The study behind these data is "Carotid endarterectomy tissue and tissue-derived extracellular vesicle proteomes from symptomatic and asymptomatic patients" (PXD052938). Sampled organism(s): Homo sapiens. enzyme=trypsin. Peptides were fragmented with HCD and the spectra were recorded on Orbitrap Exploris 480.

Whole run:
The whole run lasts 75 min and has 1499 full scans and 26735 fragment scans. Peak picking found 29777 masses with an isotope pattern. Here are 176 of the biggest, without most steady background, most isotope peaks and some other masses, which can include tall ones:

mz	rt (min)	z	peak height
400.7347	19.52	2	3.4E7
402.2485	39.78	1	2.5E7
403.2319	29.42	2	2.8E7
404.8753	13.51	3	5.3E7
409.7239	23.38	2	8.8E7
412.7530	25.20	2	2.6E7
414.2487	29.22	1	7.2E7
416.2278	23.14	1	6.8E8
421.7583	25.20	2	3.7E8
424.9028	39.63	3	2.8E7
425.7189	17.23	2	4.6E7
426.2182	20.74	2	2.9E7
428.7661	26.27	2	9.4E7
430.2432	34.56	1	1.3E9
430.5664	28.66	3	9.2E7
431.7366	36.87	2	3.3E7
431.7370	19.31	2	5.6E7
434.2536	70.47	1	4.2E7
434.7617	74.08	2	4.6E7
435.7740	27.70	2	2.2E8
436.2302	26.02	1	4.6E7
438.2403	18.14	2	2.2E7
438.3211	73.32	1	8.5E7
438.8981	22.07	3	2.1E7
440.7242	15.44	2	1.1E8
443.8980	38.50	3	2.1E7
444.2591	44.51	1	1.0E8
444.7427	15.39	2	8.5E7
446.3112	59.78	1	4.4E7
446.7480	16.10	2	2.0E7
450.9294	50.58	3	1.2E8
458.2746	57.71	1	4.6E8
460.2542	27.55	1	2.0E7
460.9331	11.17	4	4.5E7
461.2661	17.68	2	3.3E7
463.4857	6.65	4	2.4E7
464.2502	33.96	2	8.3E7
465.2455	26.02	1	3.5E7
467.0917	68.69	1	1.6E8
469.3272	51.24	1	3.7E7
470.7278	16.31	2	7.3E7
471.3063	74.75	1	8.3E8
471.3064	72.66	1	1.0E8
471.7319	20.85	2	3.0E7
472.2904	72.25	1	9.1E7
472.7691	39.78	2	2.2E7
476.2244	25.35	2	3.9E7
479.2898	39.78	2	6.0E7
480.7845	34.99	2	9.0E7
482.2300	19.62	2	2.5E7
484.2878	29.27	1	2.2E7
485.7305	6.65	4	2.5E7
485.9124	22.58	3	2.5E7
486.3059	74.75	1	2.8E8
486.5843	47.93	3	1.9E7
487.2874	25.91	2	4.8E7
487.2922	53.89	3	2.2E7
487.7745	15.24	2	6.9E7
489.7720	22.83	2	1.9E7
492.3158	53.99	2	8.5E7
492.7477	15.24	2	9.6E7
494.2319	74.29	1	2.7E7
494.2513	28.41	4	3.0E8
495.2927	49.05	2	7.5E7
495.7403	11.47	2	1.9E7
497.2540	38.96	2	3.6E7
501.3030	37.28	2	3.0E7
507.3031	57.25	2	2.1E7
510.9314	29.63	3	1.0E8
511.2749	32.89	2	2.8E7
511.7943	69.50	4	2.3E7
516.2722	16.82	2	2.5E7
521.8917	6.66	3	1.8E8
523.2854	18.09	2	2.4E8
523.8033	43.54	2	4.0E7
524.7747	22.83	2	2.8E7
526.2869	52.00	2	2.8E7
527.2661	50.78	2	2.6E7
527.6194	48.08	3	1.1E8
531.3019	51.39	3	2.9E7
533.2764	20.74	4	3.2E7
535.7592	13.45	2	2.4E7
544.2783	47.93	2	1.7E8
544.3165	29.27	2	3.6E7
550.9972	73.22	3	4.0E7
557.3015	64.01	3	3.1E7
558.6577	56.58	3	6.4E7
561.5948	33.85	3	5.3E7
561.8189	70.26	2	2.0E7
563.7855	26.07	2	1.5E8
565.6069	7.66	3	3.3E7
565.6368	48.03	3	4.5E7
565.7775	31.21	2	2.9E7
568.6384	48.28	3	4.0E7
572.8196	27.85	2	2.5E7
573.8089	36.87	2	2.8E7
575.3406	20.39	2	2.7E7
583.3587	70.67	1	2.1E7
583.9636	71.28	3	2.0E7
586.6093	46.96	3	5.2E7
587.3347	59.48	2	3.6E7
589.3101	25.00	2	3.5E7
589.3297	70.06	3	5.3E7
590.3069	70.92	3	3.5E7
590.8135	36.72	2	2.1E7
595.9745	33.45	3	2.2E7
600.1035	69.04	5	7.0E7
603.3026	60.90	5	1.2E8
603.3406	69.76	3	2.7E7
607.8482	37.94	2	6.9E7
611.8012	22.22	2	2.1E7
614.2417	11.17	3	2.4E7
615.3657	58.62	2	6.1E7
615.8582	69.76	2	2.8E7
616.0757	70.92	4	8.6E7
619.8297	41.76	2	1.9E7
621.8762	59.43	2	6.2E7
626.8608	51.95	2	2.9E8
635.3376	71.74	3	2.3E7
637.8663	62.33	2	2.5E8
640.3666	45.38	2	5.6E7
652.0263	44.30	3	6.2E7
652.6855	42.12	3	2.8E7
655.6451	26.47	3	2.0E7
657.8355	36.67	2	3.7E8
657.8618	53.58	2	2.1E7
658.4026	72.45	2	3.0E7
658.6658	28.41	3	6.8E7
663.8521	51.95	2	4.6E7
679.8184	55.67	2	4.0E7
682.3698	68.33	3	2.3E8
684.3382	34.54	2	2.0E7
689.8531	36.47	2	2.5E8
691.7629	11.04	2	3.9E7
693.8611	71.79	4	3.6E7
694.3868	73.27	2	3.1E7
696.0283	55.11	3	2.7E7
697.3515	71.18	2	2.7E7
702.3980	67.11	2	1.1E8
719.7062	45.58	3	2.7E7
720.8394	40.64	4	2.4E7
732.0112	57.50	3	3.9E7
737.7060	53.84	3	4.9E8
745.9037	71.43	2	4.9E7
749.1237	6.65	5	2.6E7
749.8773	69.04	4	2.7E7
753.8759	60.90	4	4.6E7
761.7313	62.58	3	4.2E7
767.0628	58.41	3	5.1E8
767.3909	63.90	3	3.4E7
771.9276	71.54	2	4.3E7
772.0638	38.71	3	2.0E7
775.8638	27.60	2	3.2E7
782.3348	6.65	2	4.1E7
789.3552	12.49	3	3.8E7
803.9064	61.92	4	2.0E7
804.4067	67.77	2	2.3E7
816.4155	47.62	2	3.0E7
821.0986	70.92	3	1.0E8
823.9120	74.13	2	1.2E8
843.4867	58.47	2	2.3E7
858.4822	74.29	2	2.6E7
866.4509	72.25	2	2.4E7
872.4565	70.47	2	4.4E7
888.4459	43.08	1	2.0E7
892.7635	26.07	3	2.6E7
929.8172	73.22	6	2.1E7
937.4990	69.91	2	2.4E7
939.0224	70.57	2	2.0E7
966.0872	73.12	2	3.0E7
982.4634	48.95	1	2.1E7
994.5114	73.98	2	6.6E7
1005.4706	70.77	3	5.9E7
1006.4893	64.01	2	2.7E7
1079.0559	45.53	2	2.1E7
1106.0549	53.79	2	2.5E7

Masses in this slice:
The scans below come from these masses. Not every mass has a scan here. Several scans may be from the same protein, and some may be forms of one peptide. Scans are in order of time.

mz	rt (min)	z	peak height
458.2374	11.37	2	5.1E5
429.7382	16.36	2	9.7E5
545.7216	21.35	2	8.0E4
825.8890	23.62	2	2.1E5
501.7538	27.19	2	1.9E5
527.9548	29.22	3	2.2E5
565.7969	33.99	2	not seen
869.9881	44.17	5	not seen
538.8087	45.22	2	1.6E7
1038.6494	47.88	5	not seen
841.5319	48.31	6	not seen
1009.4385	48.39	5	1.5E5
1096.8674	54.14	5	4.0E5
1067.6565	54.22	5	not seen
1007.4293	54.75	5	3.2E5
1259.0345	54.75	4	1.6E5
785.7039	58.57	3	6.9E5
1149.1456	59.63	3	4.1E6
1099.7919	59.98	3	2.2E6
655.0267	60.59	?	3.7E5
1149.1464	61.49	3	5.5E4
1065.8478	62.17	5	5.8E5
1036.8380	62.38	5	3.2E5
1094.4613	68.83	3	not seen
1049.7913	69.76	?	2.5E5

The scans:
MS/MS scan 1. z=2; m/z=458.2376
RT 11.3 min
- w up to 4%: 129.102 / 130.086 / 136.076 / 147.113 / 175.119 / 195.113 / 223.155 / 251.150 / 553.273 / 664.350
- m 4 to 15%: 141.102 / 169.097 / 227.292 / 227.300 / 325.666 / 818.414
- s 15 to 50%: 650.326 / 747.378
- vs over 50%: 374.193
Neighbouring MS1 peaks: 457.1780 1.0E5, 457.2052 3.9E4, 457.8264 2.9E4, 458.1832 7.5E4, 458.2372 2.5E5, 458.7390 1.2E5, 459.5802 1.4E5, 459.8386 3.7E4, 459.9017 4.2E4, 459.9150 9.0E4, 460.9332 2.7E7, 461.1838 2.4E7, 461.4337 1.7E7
Peak annotations: 175.119 = y1 +R, 553.273 = y4 +SYQ, 650.326 = y5 +P, 325.666 = y5^2, 747.378 = y6 +P, 374.193 = y6^2, 818.414 = y7 +A, 169.097 = b2 +PA, 141.102 = a2, 195.113 = int PP, 136.076 = imm Y
Best candidate: PAPPSYQR (confidence 99%)
Protein: Sushi domain-containing protein 2 (SUSD2, Q9UGT4)

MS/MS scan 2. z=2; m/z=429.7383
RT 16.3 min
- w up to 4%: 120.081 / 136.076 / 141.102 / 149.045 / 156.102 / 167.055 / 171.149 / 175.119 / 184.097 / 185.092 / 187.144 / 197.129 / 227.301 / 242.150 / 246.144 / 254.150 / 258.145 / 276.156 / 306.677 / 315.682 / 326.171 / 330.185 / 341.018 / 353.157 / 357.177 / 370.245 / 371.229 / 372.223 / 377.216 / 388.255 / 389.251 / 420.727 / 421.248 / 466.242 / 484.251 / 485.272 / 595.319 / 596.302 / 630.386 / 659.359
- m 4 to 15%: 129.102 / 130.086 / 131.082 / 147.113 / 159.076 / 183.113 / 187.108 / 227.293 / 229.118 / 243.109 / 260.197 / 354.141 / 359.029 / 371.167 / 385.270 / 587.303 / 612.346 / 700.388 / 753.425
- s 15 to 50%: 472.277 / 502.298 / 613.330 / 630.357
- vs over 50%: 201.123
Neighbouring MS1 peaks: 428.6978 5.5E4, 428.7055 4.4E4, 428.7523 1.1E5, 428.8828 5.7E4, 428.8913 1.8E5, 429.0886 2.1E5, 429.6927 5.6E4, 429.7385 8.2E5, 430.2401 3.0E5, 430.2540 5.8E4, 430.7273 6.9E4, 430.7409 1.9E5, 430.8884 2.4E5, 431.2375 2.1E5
Peak annotations: 147.113 = y1 +K, 260.197 = y2 +L, 388.255 = y3 +Q, 502.298 = y4 +N, 630.357 = y5 +Q, 315.682 = y5^2, 372.223 = y6^2 +I, 229.118 = b2 +DI, 357.177 = b3 +Q, 129.102 = y1-H2O, 130.086 = y1-NH3, 370.245 = y3-H2O, 371.229 = y3-NH3, 485.272 = y4-NH3, 613.330 = y5-NH3, 201.123 = a2, 242.150 = int IQ, 243.109 = int QN, 371.167 = int QNQ, 484.251 = int IQNQ
Best candidate: DIQNQLK (confidence 99%)
Protein: Integrin alpha-X (ITGAX, P20702) (or a close relative)

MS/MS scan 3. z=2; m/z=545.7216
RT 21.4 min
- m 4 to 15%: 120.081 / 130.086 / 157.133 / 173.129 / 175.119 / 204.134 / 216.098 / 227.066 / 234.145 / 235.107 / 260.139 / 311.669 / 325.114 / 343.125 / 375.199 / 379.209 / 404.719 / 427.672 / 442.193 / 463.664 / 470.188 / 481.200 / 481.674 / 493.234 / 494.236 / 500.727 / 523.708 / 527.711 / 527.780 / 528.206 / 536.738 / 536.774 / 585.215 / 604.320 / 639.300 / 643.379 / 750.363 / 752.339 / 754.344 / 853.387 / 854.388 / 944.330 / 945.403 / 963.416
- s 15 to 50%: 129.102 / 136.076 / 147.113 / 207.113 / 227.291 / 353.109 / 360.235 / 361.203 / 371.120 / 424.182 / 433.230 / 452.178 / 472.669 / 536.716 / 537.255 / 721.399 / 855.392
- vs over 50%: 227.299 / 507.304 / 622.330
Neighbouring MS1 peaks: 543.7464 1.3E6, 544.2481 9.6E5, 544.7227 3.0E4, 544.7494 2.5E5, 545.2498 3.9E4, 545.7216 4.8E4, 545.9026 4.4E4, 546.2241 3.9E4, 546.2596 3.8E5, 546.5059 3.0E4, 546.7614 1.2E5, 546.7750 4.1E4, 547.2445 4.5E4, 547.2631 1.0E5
Peak annotations: 147.113 = y1 +K, 481.674 = y7^2, 260.139 = b2 +KM, 944.330 = b7, 472.669 = b7^2, 129.102 = y1-H2O, 130.086 = y1-NH3, 463.664 = b7-H2O^2, 536.716 = precursor-H2O^2, 120.081 = imm F
Best candidate: KMFC[Carbamidomethyl]DM[Oxidation]DK (confidence 75%); else KM[Oxidation]FC[Carbamidomethyl]DMDK (confidence 10%)
Protein: Tripartite motif-containing protein 43B (TRIM43B, A6NCK2) (or a close relative)

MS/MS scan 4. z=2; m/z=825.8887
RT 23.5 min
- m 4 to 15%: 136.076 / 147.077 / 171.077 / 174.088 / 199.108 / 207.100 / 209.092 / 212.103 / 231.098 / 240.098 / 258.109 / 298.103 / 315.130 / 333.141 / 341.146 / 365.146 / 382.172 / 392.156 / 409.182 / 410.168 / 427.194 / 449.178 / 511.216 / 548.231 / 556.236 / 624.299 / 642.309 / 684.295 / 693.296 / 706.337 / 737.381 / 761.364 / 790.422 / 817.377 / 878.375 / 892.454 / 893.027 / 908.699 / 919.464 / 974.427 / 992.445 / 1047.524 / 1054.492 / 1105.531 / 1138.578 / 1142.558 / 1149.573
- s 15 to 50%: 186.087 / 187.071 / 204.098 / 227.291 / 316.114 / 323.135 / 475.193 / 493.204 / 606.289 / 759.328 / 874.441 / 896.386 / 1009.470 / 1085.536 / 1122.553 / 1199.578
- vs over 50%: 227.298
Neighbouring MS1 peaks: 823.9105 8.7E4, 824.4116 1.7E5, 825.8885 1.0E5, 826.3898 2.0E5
Peak annotations: 204.098 = y2 +QG, 333.141 = y3 +E, 548.231 = y6 +GGT, 759.328 = y8 +PN, 896.386 = y9 +H, 1009.470 = y10 +L, 1122.553 = y11 +I, 761.364 = y15^2, 341.146 = b3 +EPN, 642.309 = b6 +STI, 892.454 = b8 +LH, 186.087 = y2-H2O, 187.071 = y2-NH3, 315.130 = y3-H2O, 316.114 = y3-NH3, 878.375 = y9-H2O, 992.445 = y10-NH3, 1105.531 = y11-NH3, 209.092 = b2-H2O, 323.135 = b3-H2O, 410.168 = b4-H2O, 511.216 = b5-H2O, 624.299 = b6-H2O, 737.381 = b7-H2O, 874.441 = b8-H2O, 1085.536 = b10-H2O, 1142.558 = b11-H2O, 1199.578 = b12-H2O, 199.108 = a2, 817.377 = precursor-NH3^2, 212.103 = int PN, 231.098 = int TE, 240.098 = int EQ-H2O, 258.109 = int EQ, 427.194 = int PNGGT, 556.236 = int PNGGTE
Best candidate: EPNSTILHPNGGTEQG (confidence 99%)
Protein: Plasma membrane ascorbate-dependent reductase CYBRD1 (CYBRD1, Q53TN4)

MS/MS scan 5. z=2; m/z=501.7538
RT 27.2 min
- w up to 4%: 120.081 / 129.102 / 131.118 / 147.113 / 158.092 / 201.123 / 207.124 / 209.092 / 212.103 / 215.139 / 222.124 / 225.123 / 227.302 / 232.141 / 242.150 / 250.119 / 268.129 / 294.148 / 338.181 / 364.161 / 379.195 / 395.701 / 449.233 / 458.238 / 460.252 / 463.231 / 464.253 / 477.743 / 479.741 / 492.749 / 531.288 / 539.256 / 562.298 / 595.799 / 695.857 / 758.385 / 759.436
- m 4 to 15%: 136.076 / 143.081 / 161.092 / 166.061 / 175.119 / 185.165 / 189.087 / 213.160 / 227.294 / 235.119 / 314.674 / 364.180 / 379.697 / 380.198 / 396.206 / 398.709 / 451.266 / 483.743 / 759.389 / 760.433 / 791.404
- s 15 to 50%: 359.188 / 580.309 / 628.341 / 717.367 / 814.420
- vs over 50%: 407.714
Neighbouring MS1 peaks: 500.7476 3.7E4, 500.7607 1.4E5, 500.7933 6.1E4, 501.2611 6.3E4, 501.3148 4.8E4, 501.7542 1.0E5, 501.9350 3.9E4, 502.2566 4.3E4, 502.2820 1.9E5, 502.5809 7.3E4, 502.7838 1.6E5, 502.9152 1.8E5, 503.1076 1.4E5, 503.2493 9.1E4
Peak annotations: 175.119 = y1 +R, 338.181 = y2 +Y, 451.266 = y3 +L, 580.309 = y4 +E, 717.367 = y5 +H, 359.188 = y5^2, 814.420 = y6 +P, 407.714 = y6^2, 458.238 = y7^2 +T, 189.087 = b2 +ST, 212.103 = b4^2 +PH, 158.092 = y1-NH3, 562.298 = y4-H2O, 398.709 = y6-H2O^2, 449.233 = y7-H2O^2, 268.129 = b3-H2O, 161.092 = a2, 492.749 = precursor-H2O^2, 207.124 = int PH-CO, 235.119 = int PH, 364.161 = int PHE, 136.076 = imm Y
Best candidate: STPHELYR (confidence 99%)
Protein: Collagen alpha-2(VI) chain (COL6A2, P12110)

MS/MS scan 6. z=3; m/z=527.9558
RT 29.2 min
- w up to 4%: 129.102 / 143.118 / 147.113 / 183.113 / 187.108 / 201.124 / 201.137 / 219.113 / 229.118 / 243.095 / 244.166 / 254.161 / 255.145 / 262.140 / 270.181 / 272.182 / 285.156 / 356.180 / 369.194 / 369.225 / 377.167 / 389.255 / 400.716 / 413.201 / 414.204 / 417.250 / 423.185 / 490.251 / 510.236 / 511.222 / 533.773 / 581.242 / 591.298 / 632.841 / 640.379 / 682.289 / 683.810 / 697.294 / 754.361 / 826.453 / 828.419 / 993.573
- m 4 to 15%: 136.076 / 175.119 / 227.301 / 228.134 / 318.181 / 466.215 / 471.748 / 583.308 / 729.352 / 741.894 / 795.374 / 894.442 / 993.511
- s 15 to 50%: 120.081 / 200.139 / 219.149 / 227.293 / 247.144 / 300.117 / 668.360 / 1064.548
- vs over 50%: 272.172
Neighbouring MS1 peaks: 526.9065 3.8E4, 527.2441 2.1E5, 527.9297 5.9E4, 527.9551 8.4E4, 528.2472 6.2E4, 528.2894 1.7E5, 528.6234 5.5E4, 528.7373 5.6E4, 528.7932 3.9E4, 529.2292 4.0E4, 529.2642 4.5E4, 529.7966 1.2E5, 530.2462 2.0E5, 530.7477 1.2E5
Peak annotations: 175.119 = y1 +R, 272.172 = y2 +P, 369.194 = y6^2, 533.773 = y9^2 +ITD, 583.308 = y10^2 +V, 632.841 = y11^2 +V, 668.360 = y12^2 +A, 741.894 = y13^2 +F, 247.144 = b2 +VF, 318.181 = b3 +A, 417.250 = b4 +V, 254.161 = y2-H2O, 255.145 = y2-NH3, 219.149 = a2, 389.255 = a4, 219.113 = int FA, 270.181 = int AVV, 466.215 = int DGRH, 120.081 = imm F
Best candidate: VFAVVITDGRHDPR (confidence 99%)
Protein: Collagen alpha-2(VI) chain (COL6A2, P12110)

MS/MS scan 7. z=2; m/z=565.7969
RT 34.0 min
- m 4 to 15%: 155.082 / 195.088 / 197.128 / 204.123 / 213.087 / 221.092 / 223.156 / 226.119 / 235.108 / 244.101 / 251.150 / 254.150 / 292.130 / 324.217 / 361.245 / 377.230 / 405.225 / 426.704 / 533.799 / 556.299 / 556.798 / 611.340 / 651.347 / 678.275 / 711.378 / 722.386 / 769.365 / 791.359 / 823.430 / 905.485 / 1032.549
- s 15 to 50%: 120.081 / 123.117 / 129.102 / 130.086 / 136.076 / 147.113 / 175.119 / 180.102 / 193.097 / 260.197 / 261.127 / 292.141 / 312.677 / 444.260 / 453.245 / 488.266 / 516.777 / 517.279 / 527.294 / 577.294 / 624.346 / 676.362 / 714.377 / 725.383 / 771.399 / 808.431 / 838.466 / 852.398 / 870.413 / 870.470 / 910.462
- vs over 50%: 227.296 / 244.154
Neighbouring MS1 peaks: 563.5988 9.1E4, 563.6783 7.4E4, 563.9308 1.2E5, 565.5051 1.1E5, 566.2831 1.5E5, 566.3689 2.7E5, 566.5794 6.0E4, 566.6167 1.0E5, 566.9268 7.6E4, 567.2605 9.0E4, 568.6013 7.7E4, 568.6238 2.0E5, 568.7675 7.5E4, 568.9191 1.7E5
Peak annotations: 175.119 = y1 +R, 714.377 = y6, 771.399 = y7 +G, 870.470 = y8 +V, 261.127 = b2 +LM[Oxidation], 197.128 = b2-CH4SO, 533.799 = precursor-CH4SO^2
Best candidate: LM[Oxidation]VGPVDEVR (confidence 75%); else something else (confidence 25%)
Protein: Cathepsin D (CTSD, P07339), if the peptide is right

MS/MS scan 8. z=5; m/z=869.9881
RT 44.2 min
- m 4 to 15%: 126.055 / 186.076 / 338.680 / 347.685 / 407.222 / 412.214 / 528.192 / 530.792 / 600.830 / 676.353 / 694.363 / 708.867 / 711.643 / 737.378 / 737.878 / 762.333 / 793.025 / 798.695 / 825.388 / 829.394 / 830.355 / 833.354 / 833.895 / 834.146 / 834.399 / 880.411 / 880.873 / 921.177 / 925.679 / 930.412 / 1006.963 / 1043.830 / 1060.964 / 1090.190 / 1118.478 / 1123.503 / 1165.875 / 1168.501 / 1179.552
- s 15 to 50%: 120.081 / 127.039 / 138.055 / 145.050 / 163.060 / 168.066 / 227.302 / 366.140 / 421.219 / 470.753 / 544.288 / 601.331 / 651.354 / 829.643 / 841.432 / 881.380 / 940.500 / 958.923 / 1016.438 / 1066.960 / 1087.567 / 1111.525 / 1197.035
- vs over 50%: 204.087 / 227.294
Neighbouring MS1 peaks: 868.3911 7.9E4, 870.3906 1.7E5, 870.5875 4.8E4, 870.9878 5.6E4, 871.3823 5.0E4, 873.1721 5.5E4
Peak annotations: 833.354 = y7, 694.363 = b6, 347.685 = b6^2, 841.432 = b7 +F, 421.219 = b7^2, 940.500 = b8 +V, 470.753 = b8^2, 1087.567 = b9 +F, 544.288 = b9^2, 600.830 = b10^2 +L, 651.354 = b11^2 +T, 708.867 = b12^2 +D, 737.378 = b13^2 +G, 676.353 = b6-H2O, 338.680 = b6-H2O^2, 412.214 = b7-H2O^2, 138.055 = HexNAc fragment oxonium, 168.066 = HexNAc-2H2O oxonium, 186.076 = HexNAc-H2O oxonium, 204.087 = HexNAc oxonium, 366.140 = HexHexNAc oxonium, 528.192 = Hex2HexNAc oxonium, 833.895 = Y1^4, 1043.830 = Y0^3, 1111.525 = Y1^3, 120.081 = imm F, 737.878 = b13^2 iso1, 834.146 = Y1^4 iso1, 834.399 = Y1^4 iso2
Best candidate: RHAELSFVFLTDGVTGNDSLHESAHSM[Oxidation]R plus an N-glycan near 1216 Da; its composition is open (confidence 90%)
Protein: Collagen alpha-2(VI) chain (COL6A2, P12110)

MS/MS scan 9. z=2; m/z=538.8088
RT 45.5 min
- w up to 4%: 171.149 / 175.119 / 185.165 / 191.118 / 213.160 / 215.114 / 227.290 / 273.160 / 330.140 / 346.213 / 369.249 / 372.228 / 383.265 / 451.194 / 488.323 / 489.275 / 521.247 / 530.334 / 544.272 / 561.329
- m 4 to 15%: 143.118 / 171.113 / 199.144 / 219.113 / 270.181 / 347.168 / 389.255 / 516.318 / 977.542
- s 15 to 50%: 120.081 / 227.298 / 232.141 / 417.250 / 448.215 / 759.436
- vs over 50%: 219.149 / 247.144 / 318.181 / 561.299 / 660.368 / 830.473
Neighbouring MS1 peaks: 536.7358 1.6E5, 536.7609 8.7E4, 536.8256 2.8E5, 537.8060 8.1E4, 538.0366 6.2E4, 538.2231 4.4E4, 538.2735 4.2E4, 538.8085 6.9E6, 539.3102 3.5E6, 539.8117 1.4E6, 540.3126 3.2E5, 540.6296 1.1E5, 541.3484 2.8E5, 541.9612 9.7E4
Against scan 6, the neutral mass is about 505.24 Da lighter. Shared peaks include that scan's b2, b3, b4 and y1. Moved by the same mass, divided by the ion's charge: that scan's y13^2 to 489.275 (y9^2 here).
Peak annotations: 175.119 = y1 +R, 232.141 = y2 +G, 347.168 = y3 +D, 448.215 = y4 +T, 561.299 = y5 +I, 660.368 = y6 +V, 759.436 = y7 +V, 830.473 = y8 +A, 977.542 = y9 +F, 489.275 = y9^2, 247.144 = b2 +VF, 318.181 = b3 +A, 417.250 = b4 +V, 516.318 = b5 +V, 215.114 = y2-NH3, 330.140 = y3-NH3, 544.272 = y5-NH3, 219.149 = a2, 389.255 = a4, 488.323 = a5, 143.118 = int AV-CO, 171.113 = int AV, 171.149 = int VV-CO, 185.165 = int VI-CO, 191.118 = int FA-CO, 199.144 = int VV, 213.160 = int VI, 219.113 = int FA, 270.181 = int AVV, 383.265 = int AVVI, 120.081 = imm F
Best candidate: VFAVVITDGR (confidence 99%)
Protein: Collagen alpha-2(VI) chain (COL6A2, P12110)

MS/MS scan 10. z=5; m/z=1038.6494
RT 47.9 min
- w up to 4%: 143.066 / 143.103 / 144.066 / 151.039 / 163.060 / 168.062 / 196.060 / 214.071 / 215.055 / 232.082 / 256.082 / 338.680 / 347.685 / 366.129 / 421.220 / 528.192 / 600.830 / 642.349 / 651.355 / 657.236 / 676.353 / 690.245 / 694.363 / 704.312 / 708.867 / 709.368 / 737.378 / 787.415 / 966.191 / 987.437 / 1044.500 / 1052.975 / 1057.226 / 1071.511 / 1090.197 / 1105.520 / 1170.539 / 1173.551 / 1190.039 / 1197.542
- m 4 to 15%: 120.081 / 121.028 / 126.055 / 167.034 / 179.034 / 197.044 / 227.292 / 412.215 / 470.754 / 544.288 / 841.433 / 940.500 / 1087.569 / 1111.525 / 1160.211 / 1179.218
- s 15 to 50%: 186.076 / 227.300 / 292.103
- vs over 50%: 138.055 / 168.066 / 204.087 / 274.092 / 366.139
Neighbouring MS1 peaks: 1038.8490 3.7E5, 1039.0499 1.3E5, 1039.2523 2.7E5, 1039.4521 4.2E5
Peak annotations: 704.312 = y6, 1170.539 = y10, 694.363 = b6, 347.685 = b6^2, 841.433 = b7 +F, 421.220 = b7^2, 940.500 = b8 +V, 470.754 = b8^2, 1087.569 = b9 +F, 544.288 = b9^2, 600.830 = b10^2 +L, 651.355 = b11^2 +T, 708.867 = b12^2 +D, 737.378 = b13^2 +G, 676.353 = b6-H2O, 338.680 = b6-H2O^2, 412.215 = b7-H2O^2, 642.349 = b11-H2O^2, 138.055 = HexNAc fragment oxonium, 144.066 = HexNAc fragment oxonium, 168.066 = HexNAc-2H2O oxonium, 186.076 = HexNAc-H2O oxonium, 204.087 = HexNAc oxonium, 274.092 = NeuAc-H2O oxonium, 292.103 = NeuAc oxonium, 366.139 = HexHexNAc oxonium, 528.192 = Hex2HexNAc oxonium, 657.236 = HexHexNAcNeuAc oxonium, 1111.525 = Y1^3, 1160.211 = Y1+Fuc^3, 1179.218 = Y2^3, 120.081 = imm F, 709.368 = b12^2 iso1
Best candidate: RHAELSFVFLTDGVTGN[Glycan:HexNAc4Hex5Fuc1NeuAc1]DSLHESAHSM[Oxidation]R (confidence 90%)
Protein: Collagen alpha-2(VI) chain (COL6A2, P12110)

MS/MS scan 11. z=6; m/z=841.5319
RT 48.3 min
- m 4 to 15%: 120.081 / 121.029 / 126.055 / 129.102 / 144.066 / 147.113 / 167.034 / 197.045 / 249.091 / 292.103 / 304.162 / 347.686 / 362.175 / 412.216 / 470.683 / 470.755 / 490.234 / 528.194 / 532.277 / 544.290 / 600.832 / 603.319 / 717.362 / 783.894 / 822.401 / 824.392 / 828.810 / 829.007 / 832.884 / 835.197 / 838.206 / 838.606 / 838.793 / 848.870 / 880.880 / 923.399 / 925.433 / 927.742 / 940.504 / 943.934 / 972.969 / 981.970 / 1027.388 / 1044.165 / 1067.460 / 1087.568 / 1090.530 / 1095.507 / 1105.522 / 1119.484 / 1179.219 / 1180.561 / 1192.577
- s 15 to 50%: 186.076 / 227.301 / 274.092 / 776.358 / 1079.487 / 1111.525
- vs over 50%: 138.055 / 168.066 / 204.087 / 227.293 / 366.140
Peak annotations: none made
Best candidate: no confident match

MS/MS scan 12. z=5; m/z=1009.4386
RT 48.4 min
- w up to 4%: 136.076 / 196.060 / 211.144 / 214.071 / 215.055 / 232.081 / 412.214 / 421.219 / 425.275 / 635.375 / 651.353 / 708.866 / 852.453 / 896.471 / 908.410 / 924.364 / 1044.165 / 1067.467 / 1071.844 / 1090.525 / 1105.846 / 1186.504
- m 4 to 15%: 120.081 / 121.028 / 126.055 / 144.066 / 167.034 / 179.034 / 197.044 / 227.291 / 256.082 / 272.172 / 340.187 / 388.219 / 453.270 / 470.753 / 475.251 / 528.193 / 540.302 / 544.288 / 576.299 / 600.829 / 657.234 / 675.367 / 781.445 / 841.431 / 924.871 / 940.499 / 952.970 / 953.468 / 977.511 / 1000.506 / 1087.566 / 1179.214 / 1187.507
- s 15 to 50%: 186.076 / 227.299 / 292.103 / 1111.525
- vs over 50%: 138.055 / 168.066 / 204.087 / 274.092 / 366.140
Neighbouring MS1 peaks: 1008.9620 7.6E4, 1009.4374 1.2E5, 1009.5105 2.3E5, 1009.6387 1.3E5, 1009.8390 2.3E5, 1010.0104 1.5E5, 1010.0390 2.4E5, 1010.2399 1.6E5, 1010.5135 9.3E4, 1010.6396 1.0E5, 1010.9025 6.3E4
Peak annotations: 841.431 = b7, 421.219 = b7^2, 940.499 = b8 +V, 470.753 = b8^2, 1087.566 = b9 +F, 544.288 = b9^2, 600.829 = b10^2 +L, 651.353 = b11^2 +T, 708.866 = b12^2 +D, 412.214 = b7-H2O^2, 138.055 = HexNAc fragment oxonium, 144.066 = HexNAc fragment oxonium, 168.066 = HexNAc-2H2O oxonium, 186.076 = HexNAc-H2O oxonium, 204.087 = HexNAc oxonium, 274.092 = NeuAc-H2O oxonium, 292.103 = NeuAc oxonium, 366.140 = HexHexNAc oxonium, 528.193 = Hex2HexNAc oxonium, 657.234 = HexHexNAcNeuAc oxonium, 1111.525 = Y1^3, 1179.214 = Y2^3, 120.081 = imm F
Best candidate: RHAELSFVFLTDGVTGN[Glycan:HexNAc4Hex5NeuAc1]DSLHESAHSM[Oxidation]R (confidence 90%)
Protein: Collagen alpha-2(VI) chain (COL6A2, P12110)

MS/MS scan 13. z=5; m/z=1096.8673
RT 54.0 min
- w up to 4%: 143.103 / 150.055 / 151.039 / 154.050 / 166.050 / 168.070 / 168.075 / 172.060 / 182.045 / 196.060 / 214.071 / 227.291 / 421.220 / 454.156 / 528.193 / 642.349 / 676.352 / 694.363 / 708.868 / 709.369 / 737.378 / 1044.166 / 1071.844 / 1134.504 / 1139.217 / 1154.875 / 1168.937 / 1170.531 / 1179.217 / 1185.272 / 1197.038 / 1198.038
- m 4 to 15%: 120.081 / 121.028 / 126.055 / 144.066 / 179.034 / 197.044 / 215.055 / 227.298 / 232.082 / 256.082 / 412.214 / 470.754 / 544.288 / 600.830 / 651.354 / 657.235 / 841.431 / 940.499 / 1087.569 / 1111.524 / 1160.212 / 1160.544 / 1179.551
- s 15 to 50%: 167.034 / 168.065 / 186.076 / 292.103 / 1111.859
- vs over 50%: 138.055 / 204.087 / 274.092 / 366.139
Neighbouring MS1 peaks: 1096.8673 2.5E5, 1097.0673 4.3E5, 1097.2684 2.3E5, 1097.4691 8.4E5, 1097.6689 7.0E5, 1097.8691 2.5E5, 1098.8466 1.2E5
Peak annotations: 1170.531 = y10, 694.363 = b6, 841.431 = b7 +F, 421.220 = b7^2, 940.499 = b8 +V, 470.754 = b8^2, 1087.569 = b9 +F, 544.288 = b9^2, 600.830 = b10^2 +L, 651.354 = b11^2 +T, 708.868 = b12^2 +D, 737.378 = b13^2 +G, 676.352 = b6-H2O, 412.214 = b7-H2O^2, 642.349 = b11-H2O^2, 138.055 = HexNAc fragment oxonium, 144.066 = HexNAc fragment oxonium, 168.065 = HexNAc-2H2O oxonium, 186.076 = HexNAc-H2O oxonium, 204.087 = HexNAc oxonium, 274.092 = NeuAc-H2O oxonium, 292.103 = NeuAc oxonium, 366.139 = HexHexNAc oxonium, 528.193 = Hex2HexNAc oxonium, 657.235 = HexHexNAcNeuAc oxonium, 1111.524 = Y1^3, 1160.212 = Y1+Fuc^3, 1179.217 = Y2^3, 120.081 = imm F, 709.369 = b12^2 iso1, 1111.859 = Y1^3 iso1, 1160.544 = Y1+Fuc^3 iso1, 1179.551 = Y2^3 iso1
Best candidate: RHAELSFVFLTDGVTGN[Glycan:HexNAc4Hex5Fuc1NeuAc2]DSLHESAHSM[Oxidation]R (confidence 90%)
Protein: Collagen alpha-2(VI) chain (COL6A2, P12110)

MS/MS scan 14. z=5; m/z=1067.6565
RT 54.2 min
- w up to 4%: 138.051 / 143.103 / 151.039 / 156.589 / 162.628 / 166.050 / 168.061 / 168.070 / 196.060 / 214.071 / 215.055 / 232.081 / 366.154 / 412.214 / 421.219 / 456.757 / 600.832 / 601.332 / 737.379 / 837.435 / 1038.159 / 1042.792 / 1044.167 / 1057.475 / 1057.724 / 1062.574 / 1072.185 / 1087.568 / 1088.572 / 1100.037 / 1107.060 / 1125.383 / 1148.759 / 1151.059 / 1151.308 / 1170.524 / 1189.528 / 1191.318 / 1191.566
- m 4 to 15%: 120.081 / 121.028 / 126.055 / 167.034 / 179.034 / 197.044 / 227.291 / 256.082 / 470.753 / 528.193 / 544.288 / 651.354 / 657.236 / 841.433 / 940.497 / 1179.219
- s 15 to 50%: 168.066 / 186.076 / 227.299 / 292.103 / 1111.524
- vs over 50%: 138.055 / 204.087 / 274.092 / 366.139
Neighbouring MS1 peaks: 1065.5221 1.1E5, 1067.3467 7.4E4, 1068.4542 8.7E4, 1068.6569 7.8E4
Peak annotations: 1170.524 = y10, 841.433 = b7, 421.219 = b7^2, 940.497 = b8 +V, 470.753 = b8^2, 1087.568 = b9 +F, 544.288 = b9^2, 600.832 = b10^2 +L, 651.354 = b11^2 +T, 737.379 = b13^2 +DG, 837.435 = b15^2 +VT, 412.214 = b7-H2O^2, 138.055 = HexNAc fragment oxonium, 168.066 = HexNAc-2H2O oxonium, 186.076 = HexNAc-H2O oxonium, 204.087 = HexNAc oxonium, 274.092 = NeuAc-H2O oxonium, 292.103 = NeuAc oxonium, 366.139 = HexHexNAc oxonium, 528.193 = Hex2HexNAc oxonium, 657.236 = HexHexNAcNeuAc oxonium, 1111.524 = Y1^3, 1179.219 = Y2^3, 120.081 = imm F, 601.332 = b10^2 iso1, 1088.572 = b9 iso1
Best candidate: RHAELSFVFLTDGVTGN[Glycan:HexNAc4Hex5NeuAc2]DSLHESAHSM[Oxidation]R (confidence 90%)
Protein: Collagen alpha-2(VI) chain (COL6A2, P12110)

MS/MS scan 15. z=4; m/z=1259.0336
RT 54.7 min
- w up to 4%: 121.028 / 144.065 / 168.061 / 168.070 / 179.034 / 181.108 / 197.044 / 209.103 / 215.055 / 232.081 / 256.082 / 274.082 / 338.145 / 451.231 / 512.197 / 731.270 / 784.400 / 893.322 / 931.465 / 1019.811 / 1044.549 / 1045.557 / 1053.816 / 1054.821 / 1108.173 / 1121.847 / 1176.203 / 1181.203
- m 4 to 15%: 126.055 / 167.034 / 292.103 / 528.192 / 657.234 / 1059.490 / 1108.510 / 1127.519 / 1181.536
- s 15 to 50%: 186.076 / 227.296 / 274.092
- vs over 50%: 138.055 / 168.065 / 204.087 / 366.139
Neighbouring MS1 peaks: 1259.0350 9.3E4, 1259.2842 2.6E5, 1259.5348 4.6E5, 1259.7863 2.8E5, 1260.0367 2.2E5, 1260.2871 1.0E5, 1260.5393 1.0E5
Peak annotations: 209.103 = b2 +HA, 338.145 = b3 +E, 451.231 = b4 +L, 784.400 = b7 +SFV, 931.465 = b8 +F, 1044.549 = b9 +L, 181.108 = a2, 138.055 = HexNAc fragment oxonium, 144.065 = HexNAc fragment oxonium, 168.065 = HexNAc-2H2O oxonium, 186.076 = HexNAc-H2O oxonium, 204.087 = HexNAc oxonium, 274.092 = NeuAc-H2O oxonium, 292.103 = NeuAc oxonium, 366.139 = HexHexNAc oxonium, 512.197 = HexHexNAcFuc oxonium, 528.192 = Hex2HexNAc oxonium, 657.234 = HexHexNAcNeuAc oxonium, 1059.490 = Y1^3, 1108.173 = Y1+Fuc^3, 1181.203 = Y3^3, 1045.557 = b9 iso1, 1108.510 = Y1+Fuc^3 iso1, 1181.536 = Y3^3 iso1
Best candidate: HAELSFVFLTDGVTGN[Glycan:HexNAc4Hex5Fuc1NeuAc1]DSLHESAHSM[Oxidation]R (confidence 90%)
Protein: Collagen alpha-2(VI) chain (COL6A2, P12110)

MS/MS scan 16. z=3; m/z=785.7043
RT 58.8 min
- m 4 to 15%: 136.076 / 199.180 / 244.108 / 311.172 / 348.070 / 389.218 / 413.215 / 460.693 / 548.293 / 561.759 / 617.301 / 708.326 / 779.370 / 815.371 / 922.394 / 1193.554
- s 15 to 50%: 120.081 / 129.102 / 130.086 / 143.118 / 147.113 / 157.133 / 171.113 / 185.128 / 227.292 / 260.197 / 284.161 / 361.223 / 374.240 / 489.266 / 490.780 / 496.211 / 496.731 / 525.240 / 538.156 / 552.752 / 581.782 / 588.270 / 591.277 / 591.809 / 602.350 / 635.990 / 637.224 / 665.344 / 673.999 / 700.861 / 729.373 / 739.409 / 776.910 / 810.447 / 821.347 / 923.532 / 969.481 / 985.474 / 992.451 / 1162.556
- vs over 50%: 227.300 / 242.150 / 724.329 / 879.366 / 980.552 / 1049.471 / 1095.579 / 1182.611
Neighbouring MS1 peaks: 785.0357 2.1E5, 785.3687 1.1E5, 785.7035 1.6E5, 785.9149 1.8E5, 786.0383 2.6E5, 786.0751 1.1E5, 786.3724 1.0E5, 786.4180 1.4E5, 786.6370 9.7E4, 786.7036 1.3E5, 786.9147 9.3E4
Peak annotations: 147.113 = y1 +K, 413.215 = y3 +HE, 879.366 = y7, 992.451 = y8 +I, 496.731 = y8^2, 1049.471 = y9 +G, 525.240 = y9^2, 1162.556 = y10 +I, 581.782 = y10^2, 617.301 = y11^2 +A, 673.999 = y18^3, 724.329 = y19^3 +C[Trioxidation], 185.128 = b2 +AL, 821.347 = b7, 922.394 = b8 +T, 561.759 = b10^2 +VT, 1193.554 = b11 +A, 129.102 = y1-H2O, 130.086 = y1-NH3, 815.371 = y7-CH4SO, 985.474 = y9-CH4SO, 552.752 = b10-H2O^2, 588.270 = b11-H2O^2, 157.133 = a2, 242.150 = int AIG, 538.156 = int C[Trioxidation]DRD, 120.081 = imm F
Best candidate: ALC[Trioxidation]DRDVTVTAIGIGDM[Oxidation]FHEK (confidence 85%); else something else (confidence 15%)
Protein: Collagen alpha-2(VI) chain (COL6A2, P12110)

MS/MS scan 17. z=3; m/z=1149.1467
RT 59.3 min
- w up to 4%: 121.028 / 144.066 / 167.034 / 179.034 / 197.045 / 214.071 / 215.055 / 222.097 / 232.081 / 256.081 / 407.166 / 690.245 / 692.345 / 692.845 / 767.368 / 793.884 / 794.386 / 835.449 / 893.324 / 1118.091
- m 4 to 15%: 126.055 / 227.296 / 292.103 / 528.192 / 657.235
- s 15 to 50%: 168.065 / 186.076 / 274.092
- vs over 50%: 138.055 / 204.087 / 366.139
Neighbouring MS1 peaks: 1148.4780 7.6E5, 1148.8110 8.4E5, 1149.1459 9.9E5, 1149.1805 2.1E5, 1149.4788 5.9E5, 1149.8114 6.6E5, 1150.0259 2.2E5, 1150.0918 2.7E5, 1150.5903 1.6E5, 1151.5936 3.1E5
Peak annotations: none made
Best candidate: unidentified

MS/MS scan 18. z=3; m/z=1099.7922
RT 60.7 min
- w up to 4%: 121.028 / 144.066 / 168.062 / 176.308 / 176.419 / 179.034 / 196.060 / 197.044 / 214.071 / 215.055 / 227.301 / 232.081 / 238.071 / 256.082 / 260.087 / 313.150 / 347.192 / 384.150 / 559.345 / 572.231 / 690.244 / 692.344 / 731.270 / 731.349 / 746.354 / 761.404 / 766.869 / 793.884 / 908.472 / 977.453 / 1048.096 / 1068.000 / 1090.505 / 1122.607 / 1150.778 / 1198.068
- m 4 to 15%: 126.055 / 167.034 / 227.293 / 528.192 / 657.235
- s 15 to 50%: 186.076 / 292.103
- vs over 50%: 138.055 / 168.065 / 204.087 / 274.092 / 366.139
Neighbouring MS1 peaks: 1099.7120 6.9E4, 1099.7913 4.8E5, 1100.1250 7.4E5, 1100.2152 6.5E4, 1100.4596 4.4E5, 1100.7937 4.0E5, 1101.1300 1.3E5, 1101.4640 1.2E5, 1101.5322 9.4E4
Peak annotations: 347.192 = y3 +AEK, 559.345 = y5 +LV, 761.404 = y7 +SD, 908.472 = y8 +F, 1122.607 = y10 +TL, 138.055 = HexNAc fragment oxonium, 144.066 = HexNAc fragment oxonium, 168.065 = HexNAc-2H2O oxonium, 186.076 = HexNAc-H2O oxonium, 204.087 = HexNAc oxonium, 274.092 = NeuAc-H2O oxonium, 292.103 = NeuAc oxonium, 366.139 = HexHexNAc oxonium, 528.192 = Hex2HexNAc oxonium, 657.235 = HexHexNAcNeuAc oxonium, 692.344 = Y0^2, 793.884 = Y1^2
Best candidate: N[Glycan:HexNAc4Hex5NeuAc1]M[Oxidation]TLFSDLVAEK (confidence 90%)
Protein: Collagen alpha-2(VI) chain (COL6A2, P12110)

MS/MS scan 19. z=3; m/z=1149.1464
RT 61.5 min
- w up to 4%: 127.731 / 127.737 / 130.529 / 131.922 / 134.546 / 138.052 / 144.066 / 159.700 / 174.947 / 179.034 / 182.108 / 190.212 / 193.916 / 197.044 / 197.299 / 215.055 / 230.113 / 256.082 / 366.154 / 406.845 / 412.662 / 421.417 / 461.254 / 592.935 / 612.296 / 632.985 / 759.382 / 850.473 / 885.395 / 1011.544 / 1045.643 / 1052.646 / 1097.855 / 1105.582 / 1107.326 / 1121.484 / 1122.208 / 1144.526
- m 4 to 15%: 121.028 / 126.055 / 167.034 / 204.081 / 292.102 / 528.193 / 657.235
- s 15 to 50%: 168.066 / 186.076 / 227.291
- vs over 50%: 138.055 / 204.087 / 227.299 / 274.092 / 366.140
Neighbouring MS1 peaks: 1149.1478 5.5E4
Peak annotations: none made
Best candidate: none found

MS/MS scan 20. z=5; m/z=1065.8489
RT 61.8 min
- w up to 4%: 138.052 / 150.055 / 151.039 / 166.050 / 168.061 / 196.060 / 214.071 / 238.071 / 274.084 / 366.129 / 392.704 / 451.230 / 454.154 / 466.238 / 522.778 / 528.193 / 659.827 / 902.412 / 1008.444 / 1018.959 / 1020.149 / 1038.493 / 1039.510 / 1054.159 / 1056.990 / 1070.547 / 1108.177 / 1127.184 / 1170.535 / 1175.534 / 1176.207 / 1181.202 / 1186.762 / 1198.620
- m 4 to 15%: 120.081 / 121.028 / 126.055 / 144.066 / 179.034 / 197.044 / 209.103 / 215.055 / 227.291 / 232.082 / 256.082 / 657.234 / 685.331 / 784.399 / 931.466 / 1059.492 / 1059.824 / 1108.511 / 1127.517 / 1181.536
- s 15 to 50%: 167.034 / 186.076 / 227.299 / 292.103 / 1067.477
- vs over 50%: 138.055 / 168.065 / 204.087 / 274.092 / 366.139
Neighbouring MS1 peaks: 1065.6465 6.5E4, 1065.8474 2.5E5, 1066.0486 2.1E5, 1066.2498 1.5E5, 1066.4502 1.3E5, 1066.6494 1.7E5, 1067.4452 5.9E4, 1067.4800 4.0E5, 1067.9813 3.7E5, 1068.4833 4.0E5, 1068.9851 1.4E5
Peak annotations: 1170.535 = y10, 209.103 = b2 +HA, 451.230 = b4 +EL, 685.331 = b6 +SF, 784.399 = b7 +V, 392.704 = b7^2, 931.466 = b8 +F, 466.238 = b8^2, 522.778 = b9^2 +L, 138.055 = HexNAc fragment oxonium, 144.066 = HexNAc fragment oxonium, 168.065 = HexNAc-2H2O oxonium, 186.076 = HexNAc-H2O oxonium, 204.087 = HexNAc oxonium, 274.092 = NeuAc-H2O oxonium, 292.103 = NeuAc oxonium, 366.139 = HexHexNAc oxonium, 528.193 = Hex2HexNAc oxonium, 657.234 = HexHexNAcNeuAc oxonium, 1059.492 = Y1^3, 1108.177 = Y1+Fuc^3, 1127.184 = Y2^3, 1181.202 = Y3^3, 120.081 = imm F, 1059.824 = Y1^3 iso1, 1108.511 = Y1+Fuc^3 iso1, 1127.517 = Y2^3 iso1, 1181.536 = Y3^3 iso1
Best candidate: HAELSFVFLTDGVTGN[Glycan:HexNAc4Hex5Fuc1NeuAc2]DSLHESAHSM[Oxidation]R picked at isotope +1 (confidence 90%)
Protein: Collagen alpha-2(VI) chain (COL6A2, P12110)

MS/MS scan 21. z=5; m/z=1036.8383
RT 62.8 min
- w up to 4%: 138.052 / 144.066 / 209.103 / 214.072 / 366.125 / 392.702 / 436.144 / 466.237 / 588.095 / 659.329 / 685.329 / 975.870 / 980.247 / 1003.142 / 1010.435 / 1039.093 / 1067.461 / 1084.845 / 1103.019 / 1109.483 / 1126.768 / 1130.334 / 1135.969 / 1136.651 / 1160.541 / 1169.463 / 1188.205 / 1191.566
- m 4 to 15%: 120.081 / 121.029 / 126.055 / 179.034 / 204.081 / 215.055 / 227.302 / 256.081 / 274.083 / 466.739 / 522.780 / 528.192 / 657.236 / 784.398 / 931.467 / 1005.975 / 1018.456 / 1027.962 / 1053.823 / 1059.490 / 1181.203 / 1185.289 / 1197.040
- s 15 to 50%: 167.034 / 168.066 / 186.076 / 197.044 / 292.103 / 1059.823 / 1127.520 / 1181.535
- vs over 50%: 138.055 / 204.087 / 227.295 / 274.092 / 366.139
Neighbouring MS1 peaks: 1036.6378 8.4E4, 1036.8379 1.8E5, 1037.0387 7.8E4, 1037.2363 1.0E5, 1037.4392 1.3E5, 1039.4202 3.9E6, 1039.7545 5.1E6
Peak annotations: 209.103 = b2 +HA, 685.329 = b6, 784.398 = b7 +V, 392.702 = b7^2, 931.467 = b8 +F, 466.237 = b8^2, 522.780 = b9^2 +L, 659.329 = b12^2 +TDG, 138.055 = HexNAc fragment oxonium, 144.066 = HexNAc fragment oxonium, 168.066 = HexNAc-2H2O oxonium, 186.076 = HexNAc-H2O oxonium, 204.087 = HexNAc oxonium, 274.092 = NeuAc-H2O oxonium, 292.103 = NeuAc oxonium, 366.139 = HexHexNAc oxonium, 528.192 = Hex2HexNAc oxonium, 657.236 = HexHexNAcNeuAc oxonium, 1059.490 = Y1^3, 1181.203 = Y3^3, 120.081 = imm F, 466.739 = b8^2 iso1, 1059.823 = Y1^3 iso1, 1181.535 = Y3^3 iso1
Best candidate: HAELSFVFLTDGVTGN[Glycan:HexNAc4Hex5NeuAc2]DSLHESAHSM[Oxidation]R picked at isotope +2 (confidence 90%)
Protein: Collagen alpha-2(VI) chain (COL6A2, P12110)

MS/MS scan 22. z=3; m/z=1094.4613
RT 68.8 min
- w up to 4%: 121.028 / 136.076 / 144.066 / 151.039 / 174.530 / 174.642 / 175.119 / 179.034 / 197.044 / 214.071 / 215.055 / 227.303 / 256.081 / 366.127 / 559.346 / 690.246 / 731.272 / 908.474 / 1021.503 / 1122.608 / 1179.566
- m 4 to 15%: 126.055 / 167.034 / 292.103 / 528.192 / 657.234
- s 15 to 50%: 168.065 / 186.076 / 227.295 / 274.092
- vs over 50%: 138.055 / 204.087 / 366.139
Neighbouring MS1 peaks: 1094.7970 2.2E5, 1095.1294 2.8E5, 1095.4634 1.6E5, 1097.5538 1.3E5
Peak annotations: none made
Best candidate: not identified

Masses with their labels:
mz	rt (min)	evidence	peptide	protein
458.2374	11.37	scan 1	PAPPSYQR	SUSD2
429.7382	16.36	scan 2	DIQNQLK	ITGAX (or a close relative)
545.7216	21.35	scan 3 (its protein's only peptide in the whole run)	KMFC[Carbamidomethyl]DM[Oxidation]DK (site uncertain)	TRIM43B (or a close relative) (rests on one peptide)
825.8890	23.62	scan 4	EPNSTILHPNGGTEQG	CYBRD1
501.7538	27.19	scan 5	STPHELYR	COL6A2
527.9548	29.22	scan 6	VFAVVITDGRHDPR	COL6A2
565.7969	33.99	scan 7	LM[Oxidation]VGPVDEVR (uncertain)	CTSD, if the peptide is right
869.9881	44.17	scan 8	RHAELSFVFLTDGVTGNDSLHESAHSM[Oxidation]R carrying about 1216 Da of N-glycan of unsettled composition	COL6A2
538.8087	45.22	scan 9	VFAVVITDGR	COL6A2
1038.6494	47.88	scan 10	RHAELSFVFLTDGVTGN[Glycan:HexNAc4Hex5Fuc1NeuAc1]DSLHESAHSM[Oxidation]R	COL6A2
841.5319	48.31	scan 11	unknown	-
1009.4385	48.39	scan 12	RHAELSFVFLTDGVTGN[Glycan:HexNAc4Hex5NeuAc1]DSLHESAHSM[Oxidation]R	COL6A2
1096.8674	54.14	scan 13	RHAELSFVFLTDGVTGN[Glycan:HexNAc4Hex5Fuc1NeuAc2]DSLHESAHSM[Oxidation]R	COL6A2
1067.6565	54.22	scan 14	RHAELSFVFLTDGVTGN[Glycan:HexNAc4Hex5NeuAc2]DSLHESAHSM[Oxidation]R	COL6A2
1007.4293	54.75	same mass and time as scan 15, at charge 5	HAELSFVFLTDGVTGN[Glycan:HexNAc4Hex5Fuc1NeuAc1]DSLHESAHSM[Oxidation]R	COL6A2
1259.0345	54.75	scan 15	HAELSFVFLTDGVTGN[Glycan:HexNAc4Hex5Fuc1NeuAc1]DSLHESAHSM[Oxidation]R	COL6A2
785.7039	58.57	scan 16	ALC[Trioxidation]DRDVTVTAIGIGDM[Oxidation]FHEK	COL6A2
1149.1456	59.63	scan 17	unknown	-
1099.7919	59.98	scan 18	N[Glycan:HexNAc4Hex5NeuAc1]M[Oxidation]TLFSDLVAEK	COL6A2
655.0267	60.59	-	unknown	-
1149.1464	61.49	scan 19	unknown	-
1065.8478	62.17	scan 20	HAELSFVFLTDGVTGN[Glycan:HexNAc4Hex5Fuc1NeuAc2]DSLHESAHSM[Oxidation]R picked at isotope +1	COL6A2
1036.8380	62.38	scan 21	HAELSFVFLTDGVTGN[Glycan:HexNAc4Hex5NeuAc2]DSLHESAHSM[Oxidation]R picked at isotope +2	COL6A2
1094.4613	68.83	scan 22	unknown	-
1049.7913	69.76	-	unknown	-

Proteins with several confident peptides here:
- Scans 5, 6, 8, 9, 10, 12, 13, 14, 15, 16, 18, 20 and 21: 7 peptides of Collagen alpha-2(VI) chain (COL6A2, P12110). These scans cover residues 206-213, 725-738, 746-766, 785-796 and 938-965 of its 1019 residues.